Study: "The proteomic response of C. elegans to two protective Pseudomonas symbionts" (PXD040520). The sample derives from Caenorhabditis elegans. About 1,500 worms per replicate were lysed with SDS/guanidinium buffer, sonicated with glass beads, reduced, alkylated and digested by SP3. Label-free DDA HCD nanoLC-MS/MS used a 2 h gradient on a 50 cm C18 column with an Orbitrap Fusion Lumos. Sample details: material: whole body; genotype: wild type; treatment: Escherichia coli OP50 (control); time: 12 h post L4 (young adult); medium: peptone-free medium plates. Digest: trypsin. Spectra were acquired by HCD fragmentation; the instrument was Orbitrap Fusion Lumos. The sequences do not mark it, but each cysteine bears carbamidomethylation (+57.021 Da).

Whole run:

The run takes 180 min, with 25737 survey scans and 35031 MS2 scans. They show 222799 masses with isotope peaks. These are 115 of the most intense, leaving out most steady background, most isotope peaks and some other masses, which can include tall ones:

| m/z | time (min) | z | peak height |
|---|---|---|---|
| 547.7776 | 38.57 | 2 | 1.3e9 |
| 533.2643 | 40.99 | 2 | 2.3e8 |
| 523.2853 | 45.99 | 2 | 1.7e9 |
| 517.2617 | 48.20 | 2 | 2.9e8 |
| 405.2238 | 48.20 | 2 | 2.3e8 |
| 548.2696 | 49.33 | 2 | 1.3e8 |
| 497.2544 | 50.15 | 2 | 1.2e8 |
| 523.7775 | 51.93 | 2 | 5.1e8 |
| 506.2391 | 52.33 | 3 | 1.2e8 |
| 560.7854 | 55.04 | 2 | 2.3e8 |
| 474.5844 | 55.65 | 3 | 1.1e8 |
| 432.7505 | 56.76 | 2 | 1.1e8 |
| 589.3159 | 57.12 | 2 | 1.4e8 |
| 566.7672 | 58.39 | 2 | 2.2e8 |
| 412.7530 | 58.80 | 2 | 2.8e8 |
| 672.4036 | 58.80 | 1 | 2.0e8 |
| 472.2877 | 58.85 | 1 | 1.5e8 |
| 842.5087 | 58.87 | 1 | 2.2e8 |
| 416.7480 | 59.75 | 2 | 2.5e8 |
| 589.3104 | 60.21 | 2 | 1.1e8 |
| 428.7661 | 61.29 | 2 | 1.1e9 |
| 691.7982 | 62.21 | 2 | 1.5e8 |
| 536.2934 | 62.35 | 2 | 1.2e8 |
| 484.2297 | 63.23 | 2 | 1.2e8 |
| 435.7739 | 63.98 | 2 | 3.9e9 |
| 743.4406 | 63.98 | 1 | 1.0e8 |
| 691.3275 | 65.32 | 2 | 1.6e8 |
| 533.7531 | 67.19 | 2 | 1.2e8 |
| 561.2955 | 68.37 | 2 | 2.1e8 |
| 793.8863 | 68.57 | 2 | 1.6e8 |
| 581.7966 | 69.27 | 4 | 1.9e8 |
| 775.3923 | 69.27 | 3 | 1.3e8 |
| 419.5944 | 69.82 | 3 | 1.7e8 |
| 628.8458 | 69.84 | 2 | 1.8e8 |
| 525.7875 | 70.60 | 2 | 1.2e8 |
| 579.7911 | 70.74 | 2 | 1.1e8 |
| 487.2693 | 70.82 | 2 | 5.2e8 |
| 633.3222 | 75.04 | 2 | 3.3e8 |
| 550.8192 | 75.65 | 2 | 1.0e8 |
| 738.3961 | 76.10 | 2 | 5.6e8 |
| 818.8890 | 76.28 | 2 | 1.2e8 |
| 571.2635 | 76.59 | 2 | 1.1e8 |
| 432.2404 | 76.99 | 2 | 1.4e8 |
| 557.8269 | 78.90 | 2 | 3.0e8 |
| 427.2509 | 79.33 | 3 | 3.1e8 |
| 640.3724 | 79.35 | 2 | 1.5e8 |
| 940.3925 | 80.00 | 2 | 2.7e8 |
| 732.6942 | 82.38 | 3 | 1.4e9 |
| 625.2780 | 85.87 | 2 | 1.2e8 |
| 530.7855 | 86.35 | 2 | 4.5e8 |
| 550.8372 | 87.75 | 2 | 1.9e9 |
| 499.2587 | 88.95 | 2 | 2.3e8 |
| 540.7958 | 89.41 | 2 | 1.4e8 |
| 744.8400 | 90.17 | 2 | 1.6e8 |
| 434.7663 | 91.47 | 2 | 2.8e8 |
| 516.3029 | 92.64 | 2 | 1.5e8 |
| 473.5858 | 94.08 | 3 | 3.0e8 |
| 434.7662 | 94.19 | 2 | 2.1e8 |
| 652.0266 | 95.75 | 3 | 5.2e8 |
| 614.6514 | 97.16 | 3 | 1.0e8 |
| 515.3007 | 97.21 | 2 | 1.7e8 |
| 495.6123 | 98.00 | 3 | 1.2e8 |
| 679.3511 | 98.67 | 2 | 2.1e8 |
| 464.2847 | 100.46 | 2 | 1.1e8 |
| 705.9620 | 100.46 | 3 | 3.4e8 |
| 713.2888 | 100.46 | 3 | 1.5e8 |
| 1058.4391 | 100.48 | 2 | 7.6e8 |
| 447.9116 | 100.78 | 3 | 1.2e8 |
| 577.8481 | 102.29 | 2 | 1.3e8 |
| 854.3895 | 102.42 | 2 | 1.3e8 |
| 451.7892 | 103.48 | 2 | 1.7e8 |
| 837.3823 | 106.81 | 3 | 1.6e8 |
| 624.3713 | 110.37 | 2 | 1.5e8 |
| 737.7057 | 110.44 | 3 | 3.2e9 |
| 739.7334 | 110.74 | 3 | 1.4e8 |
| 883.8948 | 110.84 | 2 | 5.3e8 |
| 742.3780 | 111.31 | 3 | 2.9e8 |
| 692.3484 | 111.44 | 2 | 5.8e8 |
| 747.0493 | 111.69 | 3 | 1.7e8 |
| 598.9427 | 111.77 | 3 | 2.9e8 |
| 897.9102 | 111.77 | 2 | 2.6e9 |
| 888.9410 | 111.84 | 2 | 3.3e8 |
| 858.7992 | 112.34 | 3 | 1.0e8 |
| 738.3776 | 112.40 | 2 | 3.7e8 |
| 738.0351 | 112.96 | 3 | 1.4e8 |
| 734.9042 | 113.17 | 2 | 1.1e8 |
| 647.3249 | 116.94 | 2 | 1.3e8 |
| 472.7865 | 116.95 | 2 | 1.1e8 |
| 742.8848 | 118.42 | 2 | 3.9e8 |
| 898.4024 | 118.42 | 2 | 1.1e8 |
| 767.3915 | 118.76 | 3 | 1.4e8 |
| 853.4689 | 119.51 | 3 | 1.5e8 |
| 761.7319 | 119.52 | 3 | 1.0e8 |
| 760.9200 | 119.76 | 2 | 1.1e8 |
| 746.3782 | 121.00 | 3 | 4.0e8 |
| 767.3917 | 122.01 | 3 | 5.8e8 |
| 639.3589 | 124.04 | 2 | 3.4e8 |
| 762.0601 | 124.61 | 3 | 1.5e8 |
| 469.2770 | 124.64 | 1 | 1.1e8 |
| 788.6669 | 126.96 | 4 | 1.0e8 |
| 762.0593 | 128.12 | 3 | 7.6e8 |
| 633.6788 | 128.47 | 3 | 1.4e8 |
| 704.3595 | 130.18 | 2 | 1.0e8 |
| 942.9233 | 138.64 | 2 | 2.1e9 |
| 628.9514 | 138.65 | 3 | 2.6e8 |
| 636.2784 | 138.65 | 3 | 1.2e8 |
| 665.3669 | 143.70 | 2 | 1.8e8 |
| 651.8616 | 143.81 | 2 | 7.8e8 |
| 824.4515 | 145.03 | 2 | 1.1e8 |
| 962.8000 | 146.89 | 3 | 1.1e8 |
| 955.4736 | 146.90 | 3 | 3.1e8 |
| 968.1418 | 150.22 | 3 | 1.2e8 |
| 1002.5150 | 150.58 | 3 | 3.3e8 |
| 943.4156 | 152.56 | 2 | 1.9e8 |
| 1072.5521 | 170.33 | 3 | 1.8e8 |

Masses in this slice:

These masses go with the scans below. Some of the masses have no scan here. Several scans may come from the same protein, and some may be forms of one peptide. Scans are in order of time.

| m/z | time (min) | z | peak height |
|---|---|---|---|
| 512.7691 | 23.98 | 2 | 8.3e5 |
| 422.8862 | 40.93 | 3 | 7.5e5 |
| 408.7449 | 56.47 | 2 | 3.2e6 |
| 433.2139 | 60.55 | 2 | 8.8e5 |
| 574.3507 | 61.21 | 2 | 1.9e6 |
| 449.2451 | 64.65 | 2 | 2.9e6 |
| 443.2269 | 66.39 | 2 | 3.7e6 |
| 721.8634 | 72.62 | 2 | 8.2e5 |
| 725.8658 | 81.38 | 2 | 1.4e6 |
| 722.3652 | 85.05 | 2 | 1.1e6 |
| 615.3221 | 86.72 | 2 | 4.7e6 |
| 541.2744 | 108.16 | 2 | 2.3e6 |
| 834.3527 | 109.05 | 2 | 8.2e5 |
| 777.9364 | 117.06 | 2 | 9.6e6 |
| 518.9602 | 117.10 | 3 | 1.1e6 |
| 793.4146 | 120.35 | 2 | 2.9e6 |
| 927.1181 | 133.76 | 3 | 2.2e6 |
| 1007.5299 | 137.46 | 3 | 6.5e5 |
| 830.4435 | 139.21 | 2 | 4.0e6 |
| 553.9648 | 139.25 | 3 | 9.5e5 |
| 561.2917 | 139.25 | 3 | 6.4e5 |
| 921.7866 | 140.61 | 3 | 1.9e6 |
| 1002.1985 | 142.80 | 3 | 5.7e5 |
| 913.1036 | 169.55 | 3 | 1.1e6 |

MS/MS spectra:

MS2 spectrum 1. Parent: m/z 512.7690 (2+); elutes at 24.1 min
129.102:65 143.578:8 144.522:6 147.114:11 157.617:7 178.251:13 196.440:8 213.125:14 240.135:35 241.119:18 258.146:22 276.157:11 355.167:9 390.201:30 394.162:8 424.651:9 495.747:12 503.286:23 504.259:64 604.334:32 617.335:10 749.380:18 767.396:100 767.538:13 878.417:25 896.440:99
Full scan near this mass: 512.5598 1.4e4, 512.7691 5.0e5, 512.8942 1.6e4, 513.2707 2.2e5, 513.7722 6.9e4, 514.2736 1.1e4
Peptide: KEYTLNEK
Probability: 99%
Identified fragments: 767.396 y6, 896.440 y7, 129.102 y1-18, 504.259 precursor-17^2+, 240.135 b2-18, 604.334 y5, 390.201 y3, 503.286 y4, 258.146 b2, 241.119 b2-17, 749.380 b6, 147.114 y1, 276.157 y2, 617.335 b5-18, 394.162 int EYT

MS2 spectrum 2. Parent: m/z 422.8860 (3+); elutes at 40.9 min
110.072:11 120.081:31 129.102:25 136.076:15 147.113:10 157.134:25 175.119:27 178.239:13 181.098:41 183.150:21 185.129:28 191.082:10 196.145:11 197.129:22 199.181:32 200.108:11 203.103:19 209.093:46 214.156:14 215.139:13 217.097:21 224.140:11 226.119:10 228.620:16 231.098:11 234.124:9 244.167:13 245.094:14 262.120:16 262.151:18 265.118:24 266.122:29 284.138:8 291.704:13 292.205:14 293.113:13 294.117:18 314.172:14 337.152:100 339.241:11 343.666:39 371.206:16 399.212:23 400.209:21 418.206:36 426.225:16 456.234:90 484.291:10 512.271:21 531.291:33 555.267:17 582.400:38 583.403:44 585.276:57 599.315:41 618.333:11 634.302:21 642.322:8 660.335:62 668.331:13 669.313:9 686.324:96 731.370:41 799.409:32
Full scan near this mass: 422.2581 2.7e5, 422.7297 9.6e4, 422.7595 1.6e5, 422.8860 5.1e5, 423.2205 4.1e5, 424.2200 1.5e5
Peptide: EPQLITEGHSR
Probability: 99%
Identified fragments: 337.152 b3-18, 686.324 y6, 456.234 y4, 585.276 y5, 209.093 b2-18, 343.666 y6^2+, 799.409 y7, 175.119 y1, 399.212 y3, 400.209 y7^2+, 512.271 y9-17^2+, 262.151 y2, 228.620 y4^2+, 110.072 imm(H), 200.108 y3^2+, 284.138 y5-18^2+

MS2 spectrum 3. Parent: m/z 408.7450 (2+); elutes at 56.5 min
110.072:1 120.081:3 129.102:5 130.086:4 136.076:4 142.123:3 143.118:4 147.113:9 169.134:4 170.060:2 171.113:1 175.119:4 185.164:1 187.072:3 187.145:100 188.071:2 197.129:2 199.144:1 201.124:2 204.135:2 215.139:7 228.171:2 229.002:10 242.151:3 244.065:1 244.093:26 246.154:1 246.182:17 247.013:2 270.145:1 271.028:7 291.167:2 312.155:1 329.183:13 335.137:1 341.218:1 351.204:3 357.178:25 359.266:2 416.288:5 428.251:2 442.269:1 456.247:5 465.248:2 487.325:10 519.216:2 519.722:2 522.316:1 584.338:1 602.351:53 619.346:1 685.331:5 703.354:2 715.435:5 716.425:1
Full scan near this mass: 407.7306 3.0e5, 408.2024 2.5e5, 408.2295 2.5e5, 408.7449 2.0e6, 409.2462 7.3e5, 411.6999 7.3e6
Peptide: TIDAGLVK
Probability: 99%
Identified fragments: 187.145 a2, 602.351 y6, 244.093 int DAG, 357.178 int IDAG, 246.182 y2, 487.325 y5, 147.113 y1, 215.139 b2, 416.288 y4, 129.102 y1-18, 715.435 y7, 143.118 int GL-28, 130.086 y1-17, 242.151 int AGL, 187.072 int DA, 197.129 b2-18, 359.266 y3, 228.171 y2-18, 171.113 int GL, 584.338 y6-18, 312.155 b3-18, 341.218 int AGLV

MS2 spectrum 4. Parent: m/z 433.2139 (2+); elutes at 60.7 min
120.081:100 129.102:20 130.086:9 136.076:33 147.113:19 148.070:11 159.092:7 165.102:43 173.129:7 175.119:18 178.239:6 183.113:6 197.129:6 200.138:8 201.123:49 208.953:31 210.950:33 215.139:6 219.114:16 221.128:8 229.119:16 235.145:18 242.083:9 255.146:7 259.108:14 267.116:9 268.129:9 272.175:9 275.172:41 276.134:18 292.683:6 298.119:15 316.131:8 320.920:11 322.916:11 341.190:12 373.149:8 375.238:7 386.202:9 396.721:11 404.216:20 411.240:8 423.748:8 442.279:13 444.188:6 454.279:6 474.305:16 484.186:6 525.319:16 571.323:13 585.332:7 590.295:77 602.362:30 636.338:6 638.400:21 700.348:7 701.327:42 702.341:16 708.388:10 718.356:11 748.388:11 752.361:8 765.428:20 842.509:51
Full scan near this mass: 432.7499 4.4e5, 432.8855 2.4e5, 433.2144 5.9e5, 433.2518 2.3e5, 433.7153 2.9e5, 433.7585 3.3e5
Peptide: FQWEGAK
Probability: 99%
Identified fragments: 120.081 imm(F), 590.295 y5, 201.123 y2-17, 701.327 y6-17, 275.172 y3, 404.216 y4, 129.102 y1-18, 147.113 y1, 276.134 b2, 259.108 b2-17, 718.356 y6, 130.086 y1-17, 386.202 y4-18, 373.149 int WEG, 200.138 y2-18, 700.348 y6-18, 159.092 imm(W), 444.188 int QWE

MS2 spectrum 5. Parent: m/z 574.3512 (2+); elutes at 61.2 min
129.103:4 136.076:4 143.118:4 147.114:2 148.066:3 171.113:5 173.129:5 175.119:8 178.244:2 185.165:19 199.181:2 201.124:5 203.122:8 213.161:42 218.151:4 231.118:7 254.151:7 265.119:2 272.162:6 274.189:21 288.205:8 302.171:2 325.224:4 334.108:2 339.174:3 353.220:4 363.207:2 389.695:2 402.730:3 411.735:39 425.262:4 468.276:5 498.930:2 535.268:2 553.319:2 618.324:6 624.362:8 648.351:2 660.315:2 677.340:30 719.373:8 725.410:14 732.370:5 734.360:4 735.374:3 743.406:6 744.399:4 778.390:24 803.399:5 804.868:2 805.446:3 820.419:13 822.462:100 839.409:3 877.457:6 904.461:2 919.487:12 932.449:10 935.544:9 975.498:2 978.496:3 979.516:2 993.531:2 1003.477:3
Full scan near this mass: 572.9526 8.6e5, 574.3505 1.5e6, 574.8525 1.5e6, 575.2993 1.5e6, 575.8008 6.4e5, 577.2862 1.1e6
Peptide: VLIPTAQHIR
Probability: 99%
Identified fragments: 822.462 y7, 213.161 b2, 411.735 y7^2+, 185.165 a2, 725.410 y6, 935.544 y8, 624.362 y5, 175.119 y1, 288.205 y2, 468.276 y8^2+, 425.262 y3, 402.730 y7-18^2+, 553.319 y4, 363.207 y6^2+, 648.351 int PTAQHI

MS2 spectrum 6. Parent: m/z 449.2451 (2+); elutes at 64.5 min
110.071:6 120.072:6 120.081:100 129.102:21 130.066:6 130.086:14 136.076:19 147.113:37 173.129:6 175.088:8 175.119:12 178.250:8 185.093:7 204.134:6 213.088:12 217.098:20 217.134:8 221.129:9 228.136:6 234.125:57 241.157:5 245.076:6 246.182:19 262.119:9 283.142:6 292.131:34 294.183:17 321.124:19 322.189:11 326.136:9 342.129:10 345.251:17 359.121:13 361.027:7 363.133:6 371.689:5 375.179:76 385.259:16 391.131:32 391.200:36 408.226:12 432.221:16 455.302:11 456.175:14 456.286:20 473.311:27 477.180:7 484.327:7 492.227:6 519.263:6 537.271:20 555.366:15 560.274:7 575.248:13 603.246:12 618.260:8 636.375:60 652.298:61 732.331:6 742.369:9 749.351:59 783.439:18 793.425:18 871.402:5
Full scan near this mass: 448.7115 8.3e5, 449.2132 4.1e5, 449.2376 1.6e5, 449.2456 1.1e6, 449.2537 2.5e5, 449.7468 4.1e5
Peptide: NFYQVVK
Probability: 99%
Identified fragments: 120.081 imm(F), 636.375 y5, 234.125 a2, 147.113 y1, 391.200 int YQV, 473.311 y4, 129.102 y1-18, 456.286 y4-17, 136.076 imm(Y), 246.182 y2, 783.439 y6, 345.251 y3, 130.086 y1-17, 455.302 y4-18, 262.119 b2

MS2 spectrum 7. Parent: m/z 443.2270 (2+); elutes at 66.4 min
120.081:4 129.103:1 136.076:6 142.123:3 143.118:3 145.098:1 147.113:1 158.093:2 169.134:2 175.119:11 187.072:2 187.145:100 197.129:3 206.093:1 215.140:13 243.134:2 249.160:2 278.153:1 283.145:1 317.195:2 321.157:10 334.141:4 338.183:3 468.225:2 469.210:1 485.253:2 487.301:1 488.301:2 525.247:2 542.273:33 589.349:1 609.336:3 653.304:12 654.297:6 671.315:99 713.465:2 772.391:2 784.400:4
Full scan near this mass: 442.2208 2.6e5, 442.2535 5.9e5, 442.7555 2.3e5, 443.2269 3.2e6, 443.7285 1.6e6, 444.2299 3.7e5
Peptide: TIEGFYR
Probability: 99%
Identified fragments: 187.145 a2, 671.315 y5, 542.273 y4, 215.140 b2, 653.304 y5-18, 175.119 y1, 321.157 y2-17, 136.076 imm(Y), 784.400 y6, 334.141 int EGF, 120.081 imm(F), 338.183 y2, 197.129 b2-18, 158.093 y1-17, 468.225 y3-17, 243.134 int IE, 485.253 y3, 525.247 y4-17, 187.072 int EG

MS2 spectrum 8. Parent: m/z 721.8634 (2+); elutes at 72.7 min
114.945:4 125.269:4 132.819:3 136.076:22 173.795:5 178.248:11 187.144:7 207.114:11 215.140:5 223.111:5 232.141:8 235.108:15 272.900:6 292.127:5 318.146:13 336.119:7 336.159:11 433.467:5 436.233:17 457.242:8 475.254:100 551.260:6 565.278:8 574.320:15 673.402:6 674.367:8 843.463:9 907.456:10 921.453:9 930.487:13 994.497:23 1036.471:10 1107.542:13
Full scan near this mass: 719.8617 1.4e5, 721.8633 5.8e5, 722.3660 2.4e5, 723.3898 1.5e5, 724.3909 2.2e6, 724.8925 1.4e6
Peptide: YATLSSM[Oxidation]VVPGSSK
Probability: 90%
Identified fragments: 475.254 y5, 994.497 y10, 136.076 imm(Y), 235.108 b2, 574.320 y6, 930.487 y10-64, 318.146 b3-18, 336.159 b3, 207.114 a2, 907.456 y9, 843.463 y9-64, 457.242 y5-18, 187.144 int TL-28, 215.140 int TL

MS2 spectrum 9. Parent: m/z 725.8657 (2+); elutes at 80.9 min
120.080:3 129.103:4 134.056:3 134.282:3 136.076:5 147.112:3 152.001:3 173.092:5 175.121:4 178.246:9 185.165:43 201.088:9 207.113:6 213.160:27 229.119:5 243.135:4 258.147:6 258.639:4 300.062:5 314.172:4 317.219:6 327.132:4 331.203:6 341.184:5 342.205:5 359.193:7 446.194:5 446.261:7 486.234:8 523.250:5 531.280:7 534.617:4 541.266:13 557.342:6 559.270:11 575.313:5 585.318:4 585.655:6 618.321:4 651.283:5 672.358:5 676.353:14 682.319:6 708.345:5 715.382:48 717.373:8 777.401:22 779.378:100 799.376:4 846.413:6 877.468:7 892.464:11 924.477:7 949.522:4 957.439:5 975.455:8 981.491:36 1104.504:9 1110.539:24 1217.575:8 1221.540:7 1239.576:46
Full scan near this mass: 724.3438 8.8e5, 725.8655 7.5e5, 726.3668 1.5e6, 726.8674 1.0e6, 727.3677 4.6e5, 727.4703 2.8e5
Peptide: AETSGLIPPYQM[Oxidation]K
Probability: 99%
Identified fragments: 779.378 y6, 715.382 y6-64, 541.266 b6-18, 892.464 y7, 559.270 b6, 201.088 b2, 486.234 int PPYQ, 359.193 int TSGL, 531.280 a6, 258.147 int SGL, 682.319 y5, 575.313 y10^2+, 173.092 a2, 136.076 imm(Y), 672.358 b7, 446.194 b5, 129.103 y1-18, 147.112 y1

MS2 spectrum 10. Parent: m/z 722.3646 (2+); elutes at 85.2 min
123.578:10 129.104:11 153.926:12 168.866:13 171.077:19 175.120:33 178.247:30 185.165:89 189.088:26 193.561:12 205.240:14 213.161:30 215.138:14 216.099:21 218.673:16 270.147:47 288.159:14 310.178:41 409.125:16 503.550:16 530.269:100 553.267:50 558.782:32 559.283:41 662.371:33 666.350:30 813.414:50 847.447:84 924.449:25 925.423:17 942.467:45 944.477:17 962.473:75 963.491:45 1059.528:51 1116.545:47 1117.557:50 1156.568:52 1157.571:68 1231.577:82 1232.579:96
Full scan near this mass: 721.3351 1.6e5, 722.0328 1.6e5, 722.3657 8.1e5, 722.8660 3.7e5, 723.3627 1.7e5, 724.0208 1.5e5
Peptide: IVDGPN[Deamidated]GQTCILR
Probability: 99%
Identified fragments: 530.269 y9^2+, 1232.579 y11 M+1, 185.165 a2, 847.447 y7, 1231.577 y11, 962.473 y8, 1059.528 y9, 1117.557 y10 M+1, 1116.545 y10, 310.178 b3-18, 559.283 y10^2+ M+1, 662.371 y5, 175.120 y1, 558.782 y10^2+, 213.161 b2, 944.477 y8-18

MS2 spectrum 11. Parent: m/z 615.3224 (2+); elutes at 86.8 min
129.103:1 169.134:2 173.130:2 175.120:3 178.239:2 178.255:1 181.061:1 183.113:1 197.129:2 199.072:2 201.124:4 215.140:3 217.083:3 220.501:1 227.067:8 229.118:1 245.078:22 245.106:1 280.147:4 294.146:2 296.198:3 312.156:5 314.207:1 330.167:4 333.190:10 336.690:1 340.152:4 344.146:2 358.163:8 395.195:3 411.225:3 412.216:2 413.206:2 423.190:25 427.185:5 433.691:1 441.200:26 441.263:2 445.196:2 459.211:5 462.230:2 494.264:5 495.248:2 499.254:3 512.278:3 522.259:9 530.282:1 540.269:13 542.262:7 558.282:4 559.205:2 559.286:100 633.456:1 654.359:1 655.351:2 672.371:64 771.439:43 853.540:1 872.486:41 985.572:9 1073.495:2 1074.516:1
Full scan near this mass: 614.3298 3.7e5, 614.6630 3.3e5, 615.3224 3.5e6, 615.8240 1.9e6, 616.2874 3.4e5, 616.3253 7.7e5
Peptide: EDLTVIPEGTR
Probability: 99%
Identified fragments: 559.286 y5, 672.371 y6, 771.439 y7, 872.486 y8, 441.200 b4-18, 245.078 b2, 540.269 b5-18, 333.190 y3, 985.572 y9, 227.067 b2-18, 358.163 b3, 542.262 y5-17, 459.211 b4, 201.124 int TV, 340.152 b3-18, 558.282 b5, 280.147 y5^2+, 330.167 a3, 217.083 a2, 215.140 int LT, 296.198 int LTV-18, 175.120 y1, 462.230 y4, 173.130 int TV-28, 197.129 int LT-18, 183.113 int TV-18, 530.282 a5, 314.207 int LTV, 654.359 y6-18, 229.118 int DL, 336.690 y6^2+

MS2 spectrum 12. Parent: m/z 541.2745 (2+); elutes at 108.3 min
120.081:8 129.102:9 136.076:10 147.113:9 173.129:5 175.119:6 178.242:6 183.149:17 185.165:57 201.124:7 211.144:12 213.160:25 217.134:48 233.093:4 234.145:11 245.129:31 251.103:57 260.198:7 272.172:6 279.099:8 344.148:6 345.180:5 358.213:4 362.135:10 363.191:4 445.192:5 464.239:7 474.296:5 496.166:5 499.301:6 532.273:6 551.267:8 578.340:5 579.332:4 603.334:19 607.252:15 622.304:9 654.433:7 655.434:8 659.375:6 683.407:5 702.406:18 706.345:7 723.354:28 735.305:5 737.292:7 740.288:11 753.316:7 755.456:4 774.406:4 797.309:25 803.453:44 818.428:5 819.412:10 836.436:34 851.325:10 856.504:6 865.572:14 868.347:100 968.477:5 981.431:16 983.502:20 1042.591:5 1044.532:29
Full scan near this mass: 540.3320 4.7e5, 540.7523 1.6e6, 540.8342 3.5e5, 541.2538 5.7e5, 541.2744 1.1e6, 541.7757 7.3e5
Peptide: DYTVEDVLK
Probability: 99%
Identified fragments: 251.103 a2, 803.453 y7, 603.334 y5, 702.406 y6, 362.135 b3-18, 136.076 imm(Y), 147.113 y1, 129.102 y1-18, 279.099 b2, 260.198 y2, 344.148 int VED, 532.273 precursor-18^2+, 445.192 int TVED, 474.296 y4

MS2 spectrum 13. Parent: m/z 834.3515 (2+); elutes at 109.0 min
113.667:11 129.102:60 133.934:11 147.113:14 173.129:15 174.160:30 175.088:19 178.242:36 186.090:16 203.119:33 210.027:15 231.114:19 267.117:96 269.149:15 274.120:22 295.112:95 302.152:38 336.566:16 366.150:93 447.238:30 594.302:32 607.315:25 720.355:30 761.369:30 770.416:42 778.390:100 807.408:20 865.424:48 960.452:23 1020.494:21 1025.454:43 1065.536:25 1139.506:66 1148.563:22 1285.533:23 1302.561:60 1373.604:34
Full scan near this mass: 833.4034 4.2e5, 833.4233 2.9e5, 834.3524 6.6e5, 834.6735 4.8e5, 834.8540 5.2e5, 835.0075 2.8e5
Peptide: M[Oxidation]FAYNCSPSFNWK
Probability: 99%
Identified fragments: 778.390 y6, 267.117 a2, 295.112 b2, 366.150 b3, 1139.506 y9, 129.102 y1-18, 1302.561 y10, 865.424 y7, 1025.454 y8, 302.152 b3-64, 1373.604 y11, 594.302 y4, 761.369 y6-17, 447.238 y3, 1285.533 y10-17, 231.114 b2-64, 147.113 y1

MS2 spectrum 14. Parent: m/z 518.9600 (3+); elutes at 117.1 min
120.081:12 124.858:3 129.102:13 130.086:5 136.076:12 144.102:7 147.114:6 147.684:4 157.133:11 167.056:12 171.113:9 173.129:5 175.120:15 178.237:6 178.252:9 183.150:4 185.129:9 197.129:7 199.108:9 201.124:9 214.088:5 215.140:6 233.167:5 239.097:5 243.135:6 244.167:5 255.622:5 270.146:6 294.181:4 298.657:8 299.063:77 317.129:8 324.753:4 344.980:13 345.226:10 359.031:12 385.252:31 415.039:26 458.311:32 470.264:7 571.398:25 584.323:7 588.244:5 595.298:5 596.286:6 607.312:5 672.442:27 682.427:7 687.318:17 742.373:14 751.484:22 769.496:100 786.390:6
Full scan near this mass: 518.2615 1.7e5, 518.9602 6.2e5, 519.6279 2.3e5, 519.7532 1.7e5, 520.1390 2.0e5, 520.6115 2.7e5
Peptide: LAADVCGVPTIIVAR
Probability: 99%
Identified fragments: 769.496 y7, 458.311 y4, 385.252 y7^2+, 672.442 y6, 571.398 y5, 751.484 y7-18, 687.318 b7, 175.120 y1, 157.133 a2, 345.226 y3, 199.108 int PT, 185.129 b2, 171.113 int VA, 317.129 int VCG, 197.129 int VP, 470.264 b5, 786.390 b8, 215.140 int TI

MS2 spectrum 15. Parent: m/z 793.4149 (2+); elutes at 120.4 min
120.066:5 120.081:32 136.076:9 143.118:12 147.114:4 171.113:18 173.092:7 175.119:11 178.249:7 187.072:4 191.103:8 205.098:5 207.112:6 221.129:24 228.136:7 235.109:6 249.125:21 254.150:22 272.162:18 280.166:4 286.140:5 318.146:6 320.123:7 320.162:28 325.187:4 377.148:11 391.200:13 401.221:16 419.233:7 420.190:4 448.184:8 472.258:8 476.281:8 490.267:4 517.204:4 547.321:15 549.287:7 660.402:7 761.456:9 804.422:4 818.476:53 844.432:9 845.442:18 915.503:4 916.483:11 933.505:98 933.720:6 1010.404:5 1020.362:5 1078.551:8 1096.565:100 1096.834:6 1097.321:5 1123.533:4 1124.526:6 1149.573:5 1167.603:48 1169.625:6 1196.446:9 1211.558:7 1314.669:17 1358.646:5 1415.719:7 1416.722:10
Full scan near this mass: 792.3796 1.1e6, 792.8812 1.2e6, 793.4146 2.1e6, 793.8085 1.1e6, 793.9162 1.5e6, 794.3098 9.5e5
Peptide: AVTFAYN[Deamidated]GTIASTLR
Probability: 99%
Identified fragments: 1096.565 y10, 933.505 y9, 818.476 y8, 1167.603 y11, 120.081 imm(F), 320.162 int TFA, 221.129 int TF-28, 254.150 b3-18, 249.125 int TF, 272.162 b3, 171.113 b2, 1314.669 y12, 401.221 b4-18, 547.321 y5, 143.118 a2, 175.119 y1, 916.483 y9-17, 1416.722 y13 M+1, 761.456 y7, 136.076 imm(Y), 1078.551 y10-18, 476.281 y4, 472.258 b5-18, 660.402 y6, 419.233 b4, 1415.719 y13, 235.109 int AY, 207.112 int AY-28, 490.267 b5

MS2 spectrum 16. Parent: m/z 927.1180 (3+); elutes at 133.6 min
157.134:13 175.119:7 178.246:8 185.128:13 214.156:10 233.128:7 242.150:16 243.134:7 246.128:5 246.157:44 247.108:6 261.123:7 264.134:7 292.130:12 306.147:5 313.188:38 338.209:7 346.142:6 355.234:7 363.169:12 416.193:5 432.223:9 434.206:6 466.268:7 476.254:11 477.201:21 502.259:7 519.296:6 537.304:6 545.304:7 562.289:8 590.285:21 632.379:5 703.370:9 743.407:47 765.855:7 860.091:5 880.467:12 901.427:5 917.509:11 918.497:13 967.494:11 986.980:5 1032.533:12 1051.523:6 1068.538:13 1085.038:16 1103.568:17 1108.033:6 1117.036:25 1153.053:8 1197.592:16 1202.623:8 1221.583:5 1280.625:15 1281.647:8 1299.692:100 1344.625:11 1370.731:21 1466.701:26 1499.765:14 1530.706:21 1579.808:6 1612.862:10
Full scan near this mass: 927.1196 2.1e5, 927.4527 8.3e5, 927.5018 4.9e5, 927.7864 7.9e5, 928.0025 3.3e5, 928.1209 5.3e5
Peptide: AIQYAPYTDLIWM[Oxidation]ETSHPTIADAR
Probability: 99%
Identified fragments: 743.407 y7, 246.157 y2, 313.188 b3, 1466.701 y13-64, 1117.036 y19^2+, 477.201 int PYTD, 1530.706 y13, 590.285 int PYTDL, 1197.592 y11, 1085.038 y19-64^2+, 1280.625 y12-64, 157.134 a2, 1068.538 y10, 185.128 b2, 363.169 int QYA, 880.467 y8, 292.130 int QY, 967.494 y9, 1344.625 y12, 476.254 b4, 703.370 int PYTDLI, 432.223 y4, 545.304 y5, 264.134 int QY-28, 765.855 y13^2+, 261.123 int PY, 175.119 y1, 233.128 int PY-28, 1051.523 y10-17, 1108.033 y19-18^2+, 986.980 y17^2+
Likely co-fragmented peptide: QLLEAPVADATSILQER (2+, m/z 927.50): 242.150 b2, 355.234 b3, 917.509 y8, 1032.533 y9, 1103.568 y10, 1299.692 y12, 1370.731 y13, 1499.765 y14, 1612.862 y15

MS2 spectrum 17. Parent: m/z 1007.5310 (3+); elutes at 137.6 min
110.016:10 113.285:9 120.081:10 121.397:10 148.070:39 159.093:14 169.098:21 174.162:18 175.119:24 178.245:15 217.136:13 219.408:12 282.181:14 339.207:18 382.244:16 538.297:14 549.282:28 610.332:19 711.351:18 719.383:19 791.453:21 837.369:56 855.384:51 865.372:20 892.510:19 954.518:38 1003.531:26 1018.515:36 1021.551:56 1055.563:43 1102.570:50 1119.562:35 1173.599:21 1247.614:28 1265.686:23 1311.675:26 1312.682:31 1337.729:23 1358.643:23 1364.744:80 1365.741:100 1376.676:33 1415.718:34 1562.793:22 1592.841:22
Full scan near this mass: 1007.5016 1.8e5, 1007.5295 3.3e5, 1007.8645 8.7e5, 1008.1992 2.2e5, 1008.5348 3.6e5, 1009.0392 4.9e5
Peptide: LWQLLHTEPFVPALGAQTGNQAVQM[Oxidation]VR
Probability: 90%
Identified fragments: 1365.741 b11 M+1, 1364.744 b11, 1021.551 b8, 1055.563 y10-64, 954.518 y9-64, 1018.515 y9, 1119.562 y10, 1312.682 y13-64 M+1, 1247.614 y11, 549.282 y4, 1311.675 y13-64, 1003.531 b8-18, 175.119 y1, 1358.643 y13-17, 1265.686 b10, 791.453 b6, 892.510 b7, 719.383 y6, 339.207 int PALG, 538.297 int PALGAQ, 282.181 int PAL, 159.093 imm(W), 120.081 imm(F)

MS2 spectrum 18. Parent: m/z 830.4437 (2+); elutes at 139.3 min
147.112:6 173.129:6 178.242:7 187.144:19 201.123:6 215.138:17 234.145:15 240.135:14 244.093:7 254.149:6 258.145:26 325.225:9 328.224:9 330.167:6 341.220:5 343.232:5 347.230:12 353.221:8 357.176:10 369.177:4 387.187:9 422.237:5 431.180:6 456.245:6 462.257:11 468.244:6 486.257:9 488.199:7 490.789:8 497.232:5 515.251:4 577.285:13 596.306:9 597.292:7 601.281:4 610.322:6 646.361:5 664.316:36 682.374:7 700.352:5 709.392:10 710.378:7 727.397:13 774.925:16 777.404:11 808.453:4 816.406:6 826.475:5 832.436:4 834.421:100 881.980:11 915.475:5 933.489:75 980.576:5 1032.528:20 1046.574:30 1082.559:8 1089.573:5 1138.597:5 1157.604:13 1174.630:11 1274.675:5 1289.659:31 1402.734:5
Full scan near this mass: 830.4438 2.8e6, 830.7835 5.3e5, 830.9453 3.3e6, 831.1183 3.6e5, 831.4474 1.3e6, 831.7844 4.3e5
Peptide: VGTLDQLVGLSDDLSK
Probability: 99%
Identified fragments: 834.421 y8, 933.489 y9, 664.316 y6, 1289.659 y12, 1046.574 y10, 258.145 b3, 187.144 int TL-28, 215.138 int TL, 234.145 y2, 240.135 b3-18, 1157.604 y11-17, 727.397 b7, 577.285 y5, 347.230 y3, 777.404 y7, 1174.630 y11, 462.257 y4, 709.392 b7-18, 357.176 int LDQ, 596.306 b6-18, 486.257 b5, 387.187 int GTLD, 353.221 b4-18, 597.292 b6-17, 244.093 int DQ, 710.378 b7-17, 468.244 b5-18, 201.123 int LS, 330.167 int TLD, 816.406 y8-18, 173.129 int LS-28, 431.180 int LSDD, 147.112 y1, 456.245 int DQLV, 1402.734 y13, 826.475 b8, 915.475 y9-18, 341.220 int QLV, 808.453 b8-18

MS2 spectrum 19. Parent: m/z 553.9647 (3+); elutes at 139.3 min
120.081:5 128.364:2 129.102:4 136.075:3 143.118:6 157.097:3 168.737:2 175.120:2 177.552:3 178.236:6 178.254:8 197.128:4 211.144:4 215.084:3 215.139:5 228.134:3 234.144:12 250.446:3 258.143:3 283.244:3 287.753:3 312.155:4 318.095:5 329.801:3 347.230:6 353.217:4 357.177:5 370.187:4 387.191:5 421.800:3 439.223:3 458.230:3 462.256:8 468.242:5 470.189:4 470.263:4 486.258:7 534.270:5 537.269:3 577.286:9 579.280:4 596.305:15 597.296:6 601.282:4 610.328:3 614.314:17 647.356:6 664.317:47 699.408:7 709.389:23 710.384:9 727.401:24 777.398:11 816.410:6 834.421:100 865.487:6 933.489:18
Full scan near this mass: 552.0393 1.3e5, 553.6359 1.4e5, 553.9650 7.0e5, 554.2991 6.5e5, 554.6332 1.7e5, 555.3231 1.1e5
Same neutral mass as scan 18, in a different charge state and at about the same time. Shared peaks include that scan's y2, y3, y4, y5, y6, y7, y8 and y9.
Peptide: VGTLDQLVGLSDDLSK
Probability: 99%
Identified fragments: 834.421 y8, 664.317 y6, 727.401 b7, 709.389 b7-18, 933.489 y9, 614.314 b6, 596.305 b6-18, 234.144 y2, 777.398 y7, 577.286 y5, 710.384 b7-17, 462.256 y4, 486.258 b5, 699.408 a7, 347.230 y3, 865.487 b9-18, 597.296 b6-17, 816.410 y8-18, 215.139 int TL, 468.242 b5-18, 318.095 int SDD, 357.177 int LDQ, 470.263 int LDQL, 129.102 a2, 353.217 b4-18, 197.128 int TL-18, 258.143 b3, 157.097 b2

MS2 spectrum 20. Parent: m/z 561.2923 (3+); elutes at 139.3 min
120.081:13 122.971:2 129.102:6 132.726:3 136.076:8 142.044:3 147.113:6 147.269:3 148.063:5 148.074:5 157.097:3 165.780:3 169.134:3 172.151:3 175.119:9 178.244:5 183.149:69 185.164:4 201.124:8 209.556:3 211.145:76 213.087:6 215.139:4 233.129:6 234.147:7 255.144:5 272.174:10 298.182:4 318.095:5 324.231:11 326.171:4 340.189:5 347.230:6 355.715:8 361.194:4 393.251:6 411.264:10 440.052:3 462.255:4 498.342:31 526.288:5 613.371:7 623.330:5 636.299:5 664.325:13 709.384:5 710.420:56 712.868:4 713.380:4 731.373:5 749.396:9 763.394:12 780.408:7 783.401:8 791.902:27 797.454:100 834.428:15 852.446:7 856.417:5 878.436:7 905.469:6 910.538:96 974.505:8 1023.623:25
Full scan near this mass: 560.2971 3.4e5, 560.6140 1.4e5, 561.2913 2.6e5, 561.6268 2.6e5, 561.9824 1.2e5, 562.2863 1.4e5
Relative to scan 18, the neutral mass is about 21.98 Da heavier. The peaks in common include that scan's y1, y2, y3, y4, y6 and y8.
Peptide: VGTLDQLVGLSDDLSK, carrying a sodium ion in place of a proton (+21.982 Da) at an undetermined site
Probability: 90%
Identified fragments: 791.902 y15^2+, 834.428 y8, 664.325 y6, 763.394 y14^2+, 783.401 y15-17^2+, 234.147 y2, 347.230 y3, 905.469 b9, 147.113 y1, 129.102 a2, 731.373 b7-18, 636.299 b6, 712.868 y13^2+, 462.255 y4, 157.097 b2

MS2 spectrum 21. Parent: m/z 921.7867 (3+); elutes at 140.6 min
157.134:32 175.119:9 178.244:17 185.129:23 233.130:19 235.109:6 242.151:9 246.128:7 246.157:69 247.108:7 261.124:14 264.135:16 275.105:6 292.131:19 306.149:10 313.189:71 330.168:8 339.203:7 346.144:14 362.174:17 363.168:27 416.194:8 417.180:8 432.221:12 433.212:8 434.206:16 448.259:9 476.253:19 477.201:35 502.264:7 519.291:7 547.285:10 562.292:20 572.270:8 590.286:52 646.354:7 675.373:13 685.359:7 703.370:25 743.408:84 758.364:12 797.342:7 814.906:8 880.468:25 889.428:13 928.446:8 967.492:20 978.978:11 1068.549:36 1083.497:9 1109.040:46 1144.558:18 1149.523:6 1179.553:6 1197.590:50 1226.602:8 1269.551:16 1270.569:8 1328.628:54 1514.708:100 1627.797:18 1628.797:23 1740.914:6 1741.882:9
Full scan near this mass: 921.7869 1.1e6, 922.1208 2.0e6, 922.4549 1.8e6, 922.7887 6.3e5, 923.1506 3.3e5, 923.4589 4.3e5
Compared with scan 16, this peptide measures about 15.99 Da lighter. The peaks in common include scan 16's y1, y2, y4, y7, y8, y9, y10 and y11. Shifted by that mass, divided by the ion's charge: that scan's y12 to 1328.628, y13 to 1514.708, y17^2+ to 978.978, y19^2+ to 1109.040.
Peptide: AIQYAPYTDLIWMETSHPTIADAR
Probability: 99%
Identified fragments: 1514.708 y13, 743.408 y7, 313.189 b3, 246.157 y2, 1328.628 y12, 590.286 y11-18^2+, 1197.590 y11, 1109.040 y19^2+, 1068.549 y10, 477.201 int PYTD, 157.134 a2, 363.168 int QYA, 703.370 int PYTDLI, 880.468 y8, 1628.797 y14 M+1, 185.129 b2, 967.492 y9, 233.130 int PY-28, 292.131 int QY, 476.253 b4, 1627.797 y14, 1144.558 y20^2+, 362.174 int PYT, 264.135 int QY-28, 261.124 int PY, 432.221 y4, 978.978 y17^2+, 547.285 b5, 448.259 a4, 242.151 int IQ, 175.119 y1, 330.168 int TDL, 433.212 int APYT, 928.446 y16^2+, 519.291 a5, 646.354 y6, 235.109 int YA

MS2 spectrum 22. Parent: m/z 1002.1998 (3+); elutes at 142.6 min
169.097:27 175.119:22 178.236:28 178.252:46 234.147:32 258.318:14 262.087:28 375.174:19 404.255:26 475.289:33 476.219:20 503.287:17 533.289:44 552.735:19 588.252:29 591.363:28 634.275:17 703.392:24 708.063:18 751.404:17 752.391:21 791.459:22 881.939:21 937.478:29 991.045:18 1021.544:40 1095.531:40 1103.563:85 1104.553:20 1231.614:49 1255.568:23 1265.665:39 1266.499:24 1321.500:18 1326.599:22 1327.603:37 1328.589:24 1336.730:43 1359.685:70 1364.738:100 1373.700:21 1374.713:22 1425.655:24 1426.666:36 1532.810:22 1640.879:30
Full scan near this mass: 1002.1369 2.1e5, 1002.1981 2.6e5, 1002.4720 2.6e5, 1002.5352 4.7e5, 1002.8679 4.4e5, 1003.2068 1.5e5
Against scan 17, this peptide measures about 15.99 Da lighter. Recurring here: that scan's b6, b8, b10, b11 and y1. Shifted by that mass: scan 17's y4 to 533.289, y6 to 703.392, y10 to 1103.563, y11 to 1231.614.
Peptide: LWQLLHTEPFVPALGAQTGNQAVQMVR
Probability: 90%
Identified fragments: 1364.738 b11, 1103.563 y10, 1359.685 y13, 1231.614 y11, 533.289 y4, 1021.544 b8, 1265.665 b10, 1640.879 y16, 703.392 y6, 791.459 b6, 1532.810 b13, 175.119 y1
Likely co-fragmented peptide: NM[Oxidation]ITGTSQADCAVLVVACGTGEFEAGISK (3+, m/z 1001.47): 234.147 y2, 262.087 b2, 475.289 y5, 476.219 b4, 751.404 y7, 1095.531 y11, 1255.568 y12, 1326.599 y13

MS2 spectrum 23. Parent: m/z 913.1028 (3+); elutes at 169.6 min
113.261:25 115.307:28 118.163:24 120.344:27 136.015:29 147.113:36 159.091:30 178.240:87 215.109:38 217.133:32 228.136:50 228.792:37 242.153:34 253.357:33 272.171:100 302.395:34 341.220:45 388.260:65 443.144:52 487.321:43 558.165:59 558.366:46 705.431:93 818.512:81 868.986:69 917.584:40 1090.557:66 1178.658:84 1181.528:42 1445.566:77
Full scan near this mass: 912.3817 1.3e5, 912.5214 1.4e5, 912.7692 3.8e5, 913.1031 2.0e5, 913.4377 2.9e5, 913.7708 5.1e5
Peptide: VQLTDSDPDDDDELCTVIFAVLQK at M+1
Probability: 90%
Identified fragments: 705.431 y6, 1178.658 y10, 818.512 y7, 1445.566 b13, 388.260 y3, 558.165 int PDDDD, 443.144 int DPDD, 228.136 b2, 558.366 y5, 341.220 b3, 487.321 y4, 917.584 y8, 147.113 y1, 242.153 int QL

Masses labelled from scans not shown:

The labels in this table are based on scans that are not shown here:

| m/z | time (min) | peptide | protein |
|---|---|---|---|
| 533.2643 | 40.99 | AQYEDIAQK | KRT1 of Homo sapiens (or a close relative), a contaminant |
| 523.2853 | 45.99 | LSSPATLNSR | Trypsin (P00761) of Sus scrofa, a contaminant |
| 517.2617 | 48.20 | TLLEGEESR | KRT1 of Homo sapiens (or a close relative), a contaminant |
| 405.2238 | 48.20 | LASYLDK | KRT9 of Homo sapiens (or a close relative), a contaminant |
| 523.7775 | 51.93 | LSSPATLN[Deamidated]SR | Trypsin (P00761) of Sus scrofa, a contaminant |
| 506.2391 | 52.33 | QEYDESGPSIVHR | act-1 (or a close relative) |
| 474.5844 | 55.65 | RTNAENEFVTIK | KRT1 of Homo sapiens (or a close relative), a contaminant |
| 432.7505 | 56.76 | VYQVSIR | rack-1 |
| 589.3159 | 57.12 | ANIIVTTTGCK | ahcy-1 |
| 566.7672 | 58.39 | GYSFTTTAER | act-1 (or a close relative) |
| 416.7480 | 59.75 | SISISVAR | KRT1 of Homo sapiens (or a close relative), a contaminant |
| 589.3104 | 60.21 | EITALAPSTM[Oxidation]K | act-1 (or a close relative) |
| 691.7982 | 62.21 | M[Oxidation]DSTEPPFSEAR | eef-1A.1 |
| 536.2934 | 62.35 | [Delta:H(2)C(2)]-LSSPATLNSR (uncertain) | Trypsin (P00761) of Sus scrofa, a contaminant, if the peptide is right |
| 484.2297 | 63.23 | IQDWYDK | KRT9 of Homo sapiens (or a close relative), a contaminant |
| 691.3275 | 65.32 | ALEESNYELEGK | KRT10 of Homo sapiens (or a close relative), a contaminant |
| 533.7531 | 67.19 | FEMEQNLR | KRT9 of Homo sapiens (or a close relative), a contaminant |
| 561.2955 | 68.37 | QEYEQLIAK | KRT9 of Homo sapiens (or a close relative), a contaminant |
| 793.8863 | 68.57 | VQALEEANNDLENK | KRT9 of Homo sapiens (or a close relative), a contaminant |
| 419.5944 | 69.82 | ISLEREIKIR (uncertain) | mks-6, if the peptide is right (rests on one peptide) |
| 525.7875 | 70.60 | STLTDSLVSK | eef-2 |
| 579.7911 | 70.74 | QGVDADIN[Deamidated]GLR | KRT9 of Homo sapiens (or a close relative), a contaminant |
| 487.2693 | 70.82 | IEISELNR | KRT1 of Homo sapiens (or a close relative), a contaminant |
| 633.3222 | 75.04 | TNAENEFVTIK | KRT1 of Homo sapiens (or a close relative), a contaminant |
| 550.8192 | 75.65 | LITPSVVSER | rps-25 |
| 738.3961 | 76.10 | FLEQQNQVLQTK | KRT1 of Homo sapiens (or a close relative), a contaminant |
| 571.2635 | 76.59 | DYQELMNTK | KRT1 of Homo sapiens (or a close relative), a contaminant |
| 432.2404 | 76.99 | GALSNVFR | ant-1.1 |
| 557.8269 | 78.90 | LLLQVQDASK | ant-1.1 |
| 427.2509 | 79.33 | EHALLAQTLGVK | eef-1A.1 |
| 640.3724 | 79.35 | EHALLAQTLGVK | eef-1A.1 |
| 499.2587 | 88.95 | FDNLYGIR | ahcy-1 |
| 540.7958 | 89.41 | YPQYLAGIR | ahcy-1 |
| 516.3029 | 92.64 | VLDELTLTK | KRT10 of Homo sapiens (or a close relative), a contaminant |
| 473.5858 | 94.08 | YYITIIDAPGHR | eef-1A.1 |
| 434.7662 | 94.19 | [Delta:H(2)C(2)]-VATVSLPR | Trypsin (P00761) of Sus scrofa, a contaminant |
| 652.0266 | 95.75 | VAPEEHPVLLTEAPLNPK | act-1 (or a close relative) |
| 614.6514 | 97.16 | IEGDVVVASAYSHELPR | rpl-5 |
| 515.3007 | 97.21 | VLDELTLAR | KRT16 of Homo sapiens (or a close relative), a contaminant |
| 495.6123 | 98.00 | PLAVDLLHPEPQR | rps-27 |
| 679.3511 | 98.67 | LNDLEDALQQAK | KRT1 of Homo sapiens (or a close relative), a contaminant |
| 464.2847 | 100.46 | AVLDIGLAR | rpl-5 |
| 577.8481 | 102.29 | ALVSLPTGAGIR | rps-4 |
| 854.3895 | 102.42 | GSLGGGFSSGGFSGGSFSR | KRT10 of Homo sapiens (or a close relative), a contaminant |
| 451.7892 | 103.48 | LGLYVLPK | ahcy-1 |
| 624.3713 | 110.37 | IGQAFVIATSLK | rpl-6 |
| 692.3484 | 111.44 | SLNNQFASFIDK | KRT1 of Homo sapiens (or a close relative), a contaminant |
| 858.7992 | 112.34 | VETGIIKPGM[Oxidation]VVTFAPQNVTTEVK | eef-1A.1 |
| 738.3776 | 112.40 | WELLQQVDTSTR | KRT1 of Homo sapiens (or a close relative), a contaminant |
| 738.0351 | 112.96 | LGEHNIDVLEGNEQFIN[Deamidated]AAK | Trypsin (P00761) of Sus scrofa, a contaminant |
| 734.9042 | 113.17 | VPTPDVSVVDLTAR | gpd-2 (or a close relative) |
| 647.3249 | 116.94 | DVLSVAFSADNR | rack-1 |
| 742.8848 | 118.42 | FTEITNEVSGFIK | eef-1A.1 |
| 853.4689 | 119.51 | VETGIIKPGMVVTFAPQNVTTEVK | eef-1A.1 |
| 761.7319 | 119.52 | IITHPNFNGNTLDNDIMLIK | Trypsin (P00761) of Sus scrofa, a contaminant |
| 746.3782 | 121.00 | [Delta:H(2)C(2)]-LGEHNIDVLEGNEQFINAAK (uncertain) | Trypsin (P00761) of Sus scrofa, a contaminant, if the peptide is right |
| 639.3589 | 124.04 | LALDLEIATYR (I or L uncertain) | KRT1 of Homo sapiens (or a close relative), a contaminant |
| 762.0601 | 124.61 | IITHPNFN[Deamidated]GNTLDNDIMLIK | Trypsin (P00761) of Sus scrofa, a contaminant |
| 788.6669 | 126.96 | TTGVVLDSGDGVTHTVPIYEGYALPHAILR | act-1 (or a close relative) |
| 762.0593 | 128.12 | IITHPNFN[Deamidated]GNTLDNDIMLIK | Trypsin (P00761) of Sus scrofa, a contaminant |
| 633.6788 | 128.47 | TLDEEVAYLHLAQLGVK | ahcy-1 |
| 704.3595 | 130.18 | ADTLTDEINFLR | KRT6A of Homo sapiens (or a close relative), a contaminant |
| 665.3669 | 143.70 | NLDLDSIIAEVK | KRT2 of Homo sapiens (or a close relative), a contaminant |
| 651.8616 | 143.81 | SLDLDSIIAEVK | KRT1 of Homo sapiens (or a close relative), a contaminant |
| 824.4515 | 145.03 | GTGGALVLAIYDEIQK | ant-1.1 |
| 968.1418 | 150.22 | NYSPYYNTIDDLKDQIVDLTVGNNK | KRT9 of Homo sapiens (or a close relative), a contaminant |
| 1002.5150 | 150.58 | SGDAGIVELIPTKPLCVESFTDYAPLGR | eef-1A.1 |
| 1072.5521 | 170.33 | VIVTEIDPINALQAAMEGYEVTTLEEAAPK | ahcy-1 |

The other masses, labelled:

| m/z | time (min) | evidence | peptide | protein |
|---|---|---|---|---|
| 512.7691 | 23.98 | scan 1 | KEYTLNEK | icl-1 |
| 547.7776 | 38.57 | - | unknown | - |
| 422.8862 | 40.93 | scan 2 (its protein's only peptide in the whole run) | EPQLITEGHSR | clp-1 (rests on one peptide) |
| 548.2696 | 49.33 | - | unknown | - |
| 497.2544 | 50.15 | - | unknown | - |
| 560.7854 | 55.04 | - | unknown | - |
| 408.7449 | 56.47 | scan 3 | TIDAGLVK | icl-1 |
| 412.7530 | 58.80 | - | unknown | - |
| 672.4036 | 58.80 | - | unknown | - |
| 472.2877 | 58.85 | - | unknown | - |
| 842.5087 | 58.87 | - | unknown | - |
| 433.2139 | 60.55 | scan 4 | FQWEGAK | vha-11 |
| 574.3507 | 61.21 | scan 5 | VLIPTAQHIR | icl-1 |
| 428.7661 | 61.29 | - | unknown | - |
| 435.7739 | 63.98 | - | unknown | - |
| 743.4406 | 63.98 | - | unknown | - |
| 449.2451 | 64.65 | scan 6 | NFYQVVK | icl-1 |
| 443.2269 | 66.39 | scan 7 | TIEGFYR | icl-1 |
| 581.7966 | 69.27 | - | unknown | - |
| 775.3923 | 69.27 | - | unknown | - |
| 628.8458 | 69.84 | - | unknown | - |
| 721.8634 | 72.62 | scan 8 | YATLSSM[Oxidation]VVPGSSK | vha-11 |
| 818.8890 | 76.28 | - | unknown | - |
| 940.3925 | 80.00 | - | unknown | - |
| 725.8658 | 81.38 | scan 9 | AETSGLIPPYQM[Oxidation]K | Cytochrome b-c1 complex subunit 7 (Q9N5E4) |
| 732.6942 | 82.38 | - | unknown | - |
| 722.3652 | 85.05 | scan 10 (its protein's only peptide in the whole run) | IVDGPN[Deamidated]GQTCILR | clp-1 (rests on one peptide) |
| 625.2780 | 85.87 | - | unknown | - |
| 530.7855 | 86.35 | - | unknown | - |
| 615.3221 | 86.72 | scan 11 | EDLTVIPEGTR | icl-1 |
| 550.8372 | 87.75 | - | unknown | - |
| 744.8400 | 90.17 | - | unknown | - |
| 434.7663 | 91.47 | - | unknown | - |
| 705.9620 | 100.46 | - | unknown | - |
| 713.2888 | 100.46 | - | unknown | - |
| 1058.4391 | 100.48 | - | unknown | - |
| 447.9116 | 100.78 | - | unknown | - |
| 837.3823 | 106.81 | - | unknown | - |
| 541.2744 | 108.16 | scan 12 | DYTVEDVLK | icl-1 |
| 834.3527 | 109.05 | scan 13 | M[Oxidation]FAYNCSPSFNWK | icl-1 |
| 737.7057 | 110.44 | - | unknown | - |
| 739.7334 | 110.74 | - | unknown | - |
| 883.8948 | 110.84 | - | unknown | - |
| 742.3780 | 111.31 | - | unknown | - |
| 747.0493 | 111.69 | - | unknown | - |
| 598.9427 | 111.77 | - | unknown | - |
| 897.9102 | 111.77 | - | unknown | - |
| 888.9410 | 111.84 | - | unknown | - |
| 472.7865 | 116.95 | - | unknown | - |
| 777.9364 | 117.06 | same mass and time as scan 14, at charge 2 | LAADVCGVPTIIVAR | icl-1 |
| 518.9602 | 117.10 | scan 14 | LAADVCGVPTIIVAR | icl-1 |
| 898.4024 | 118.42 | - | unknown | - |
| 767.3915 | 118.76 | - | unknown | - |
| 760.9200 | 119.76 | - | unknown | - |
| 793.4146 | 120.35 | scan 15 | AVTFAYN[Deamidated]GTIASTLR | Cytochrome b-c1 complex subunit 7 (Q9N5E4) |
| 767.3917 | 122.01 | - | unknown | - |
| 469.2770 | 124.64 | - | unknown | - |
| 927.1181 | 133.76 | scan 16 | AIQYAPYTDLIWM[Oxidation]ETSHPTIADAR | icl-1 |
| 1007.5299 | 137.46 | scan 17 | LWQLLHTEPFVPALGAQTGNQAVQM[Oxidation]VR | icl-1 |
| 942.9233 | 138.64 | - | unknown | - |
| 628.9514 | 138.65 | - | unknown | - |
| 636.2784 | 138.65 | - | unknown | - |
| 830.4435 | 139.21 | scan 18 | VGTLDQLVGLSDDLSK | vha-11 |
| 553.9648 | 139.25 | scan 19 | VGTLDQLVGLSDDLSK | vha-11 |
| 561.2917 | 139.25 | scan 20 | VGTLDQLVGLSDDLSK plus a sodium ion in place of a proton (+21.982 Da), site not determined | vha-11 |
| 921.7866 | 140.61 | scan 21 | AIQYAPYTDLIWMETSHPTIADAR | icl-1 |
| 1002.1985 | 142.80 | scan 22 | LWQLLHTEPFVPALGAQTGNQAVQMVR | icl-1 |
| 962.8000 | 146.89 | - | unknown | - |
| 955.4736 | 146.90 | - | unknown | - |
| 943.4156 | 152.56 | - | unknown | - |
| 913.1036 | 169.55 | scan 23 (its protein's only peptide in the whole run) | VQLTDSDPDDDDELCTVIFAVLQK at M+1 | clp-1 (rests on one peptide) |

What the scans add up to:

- Scans 1, 3, 5, 6, 7, 11, 12, 13, 14, 16, 17, 21 and 22: 11 peptides of Bifunctional glyoxylate cycle protein (icl-1, Q10663). These scans cover residues 7-13, 26-34, 53-79, 197-206, 213-227, 255-261, 275-298, 312-324, 587-594, 837-847 and 907-914 of its 968 residues.
- Scans 2, 10 and 23: 3 peptides of Calpain clp-1 (clp-1, P34308). These scans cover residues 350-360, 536-548 and 664-687 of its 780 residues.
- Scans 4, 8, 18, 19 and 20: 3 peptides of V-type proton ATPase subunit C (vha-11, Q9XXU9). These scans cover residues 47-62, 107-113 and 203-216 of its 384 residues.
- Scans 9 and 15: 2 peptides of Cytochrome b-c1 complex subunit 7 (CELE_T02H6.11, Q9N5E4). These scans cover residues 9-23 and 116-128 of its 130 residues.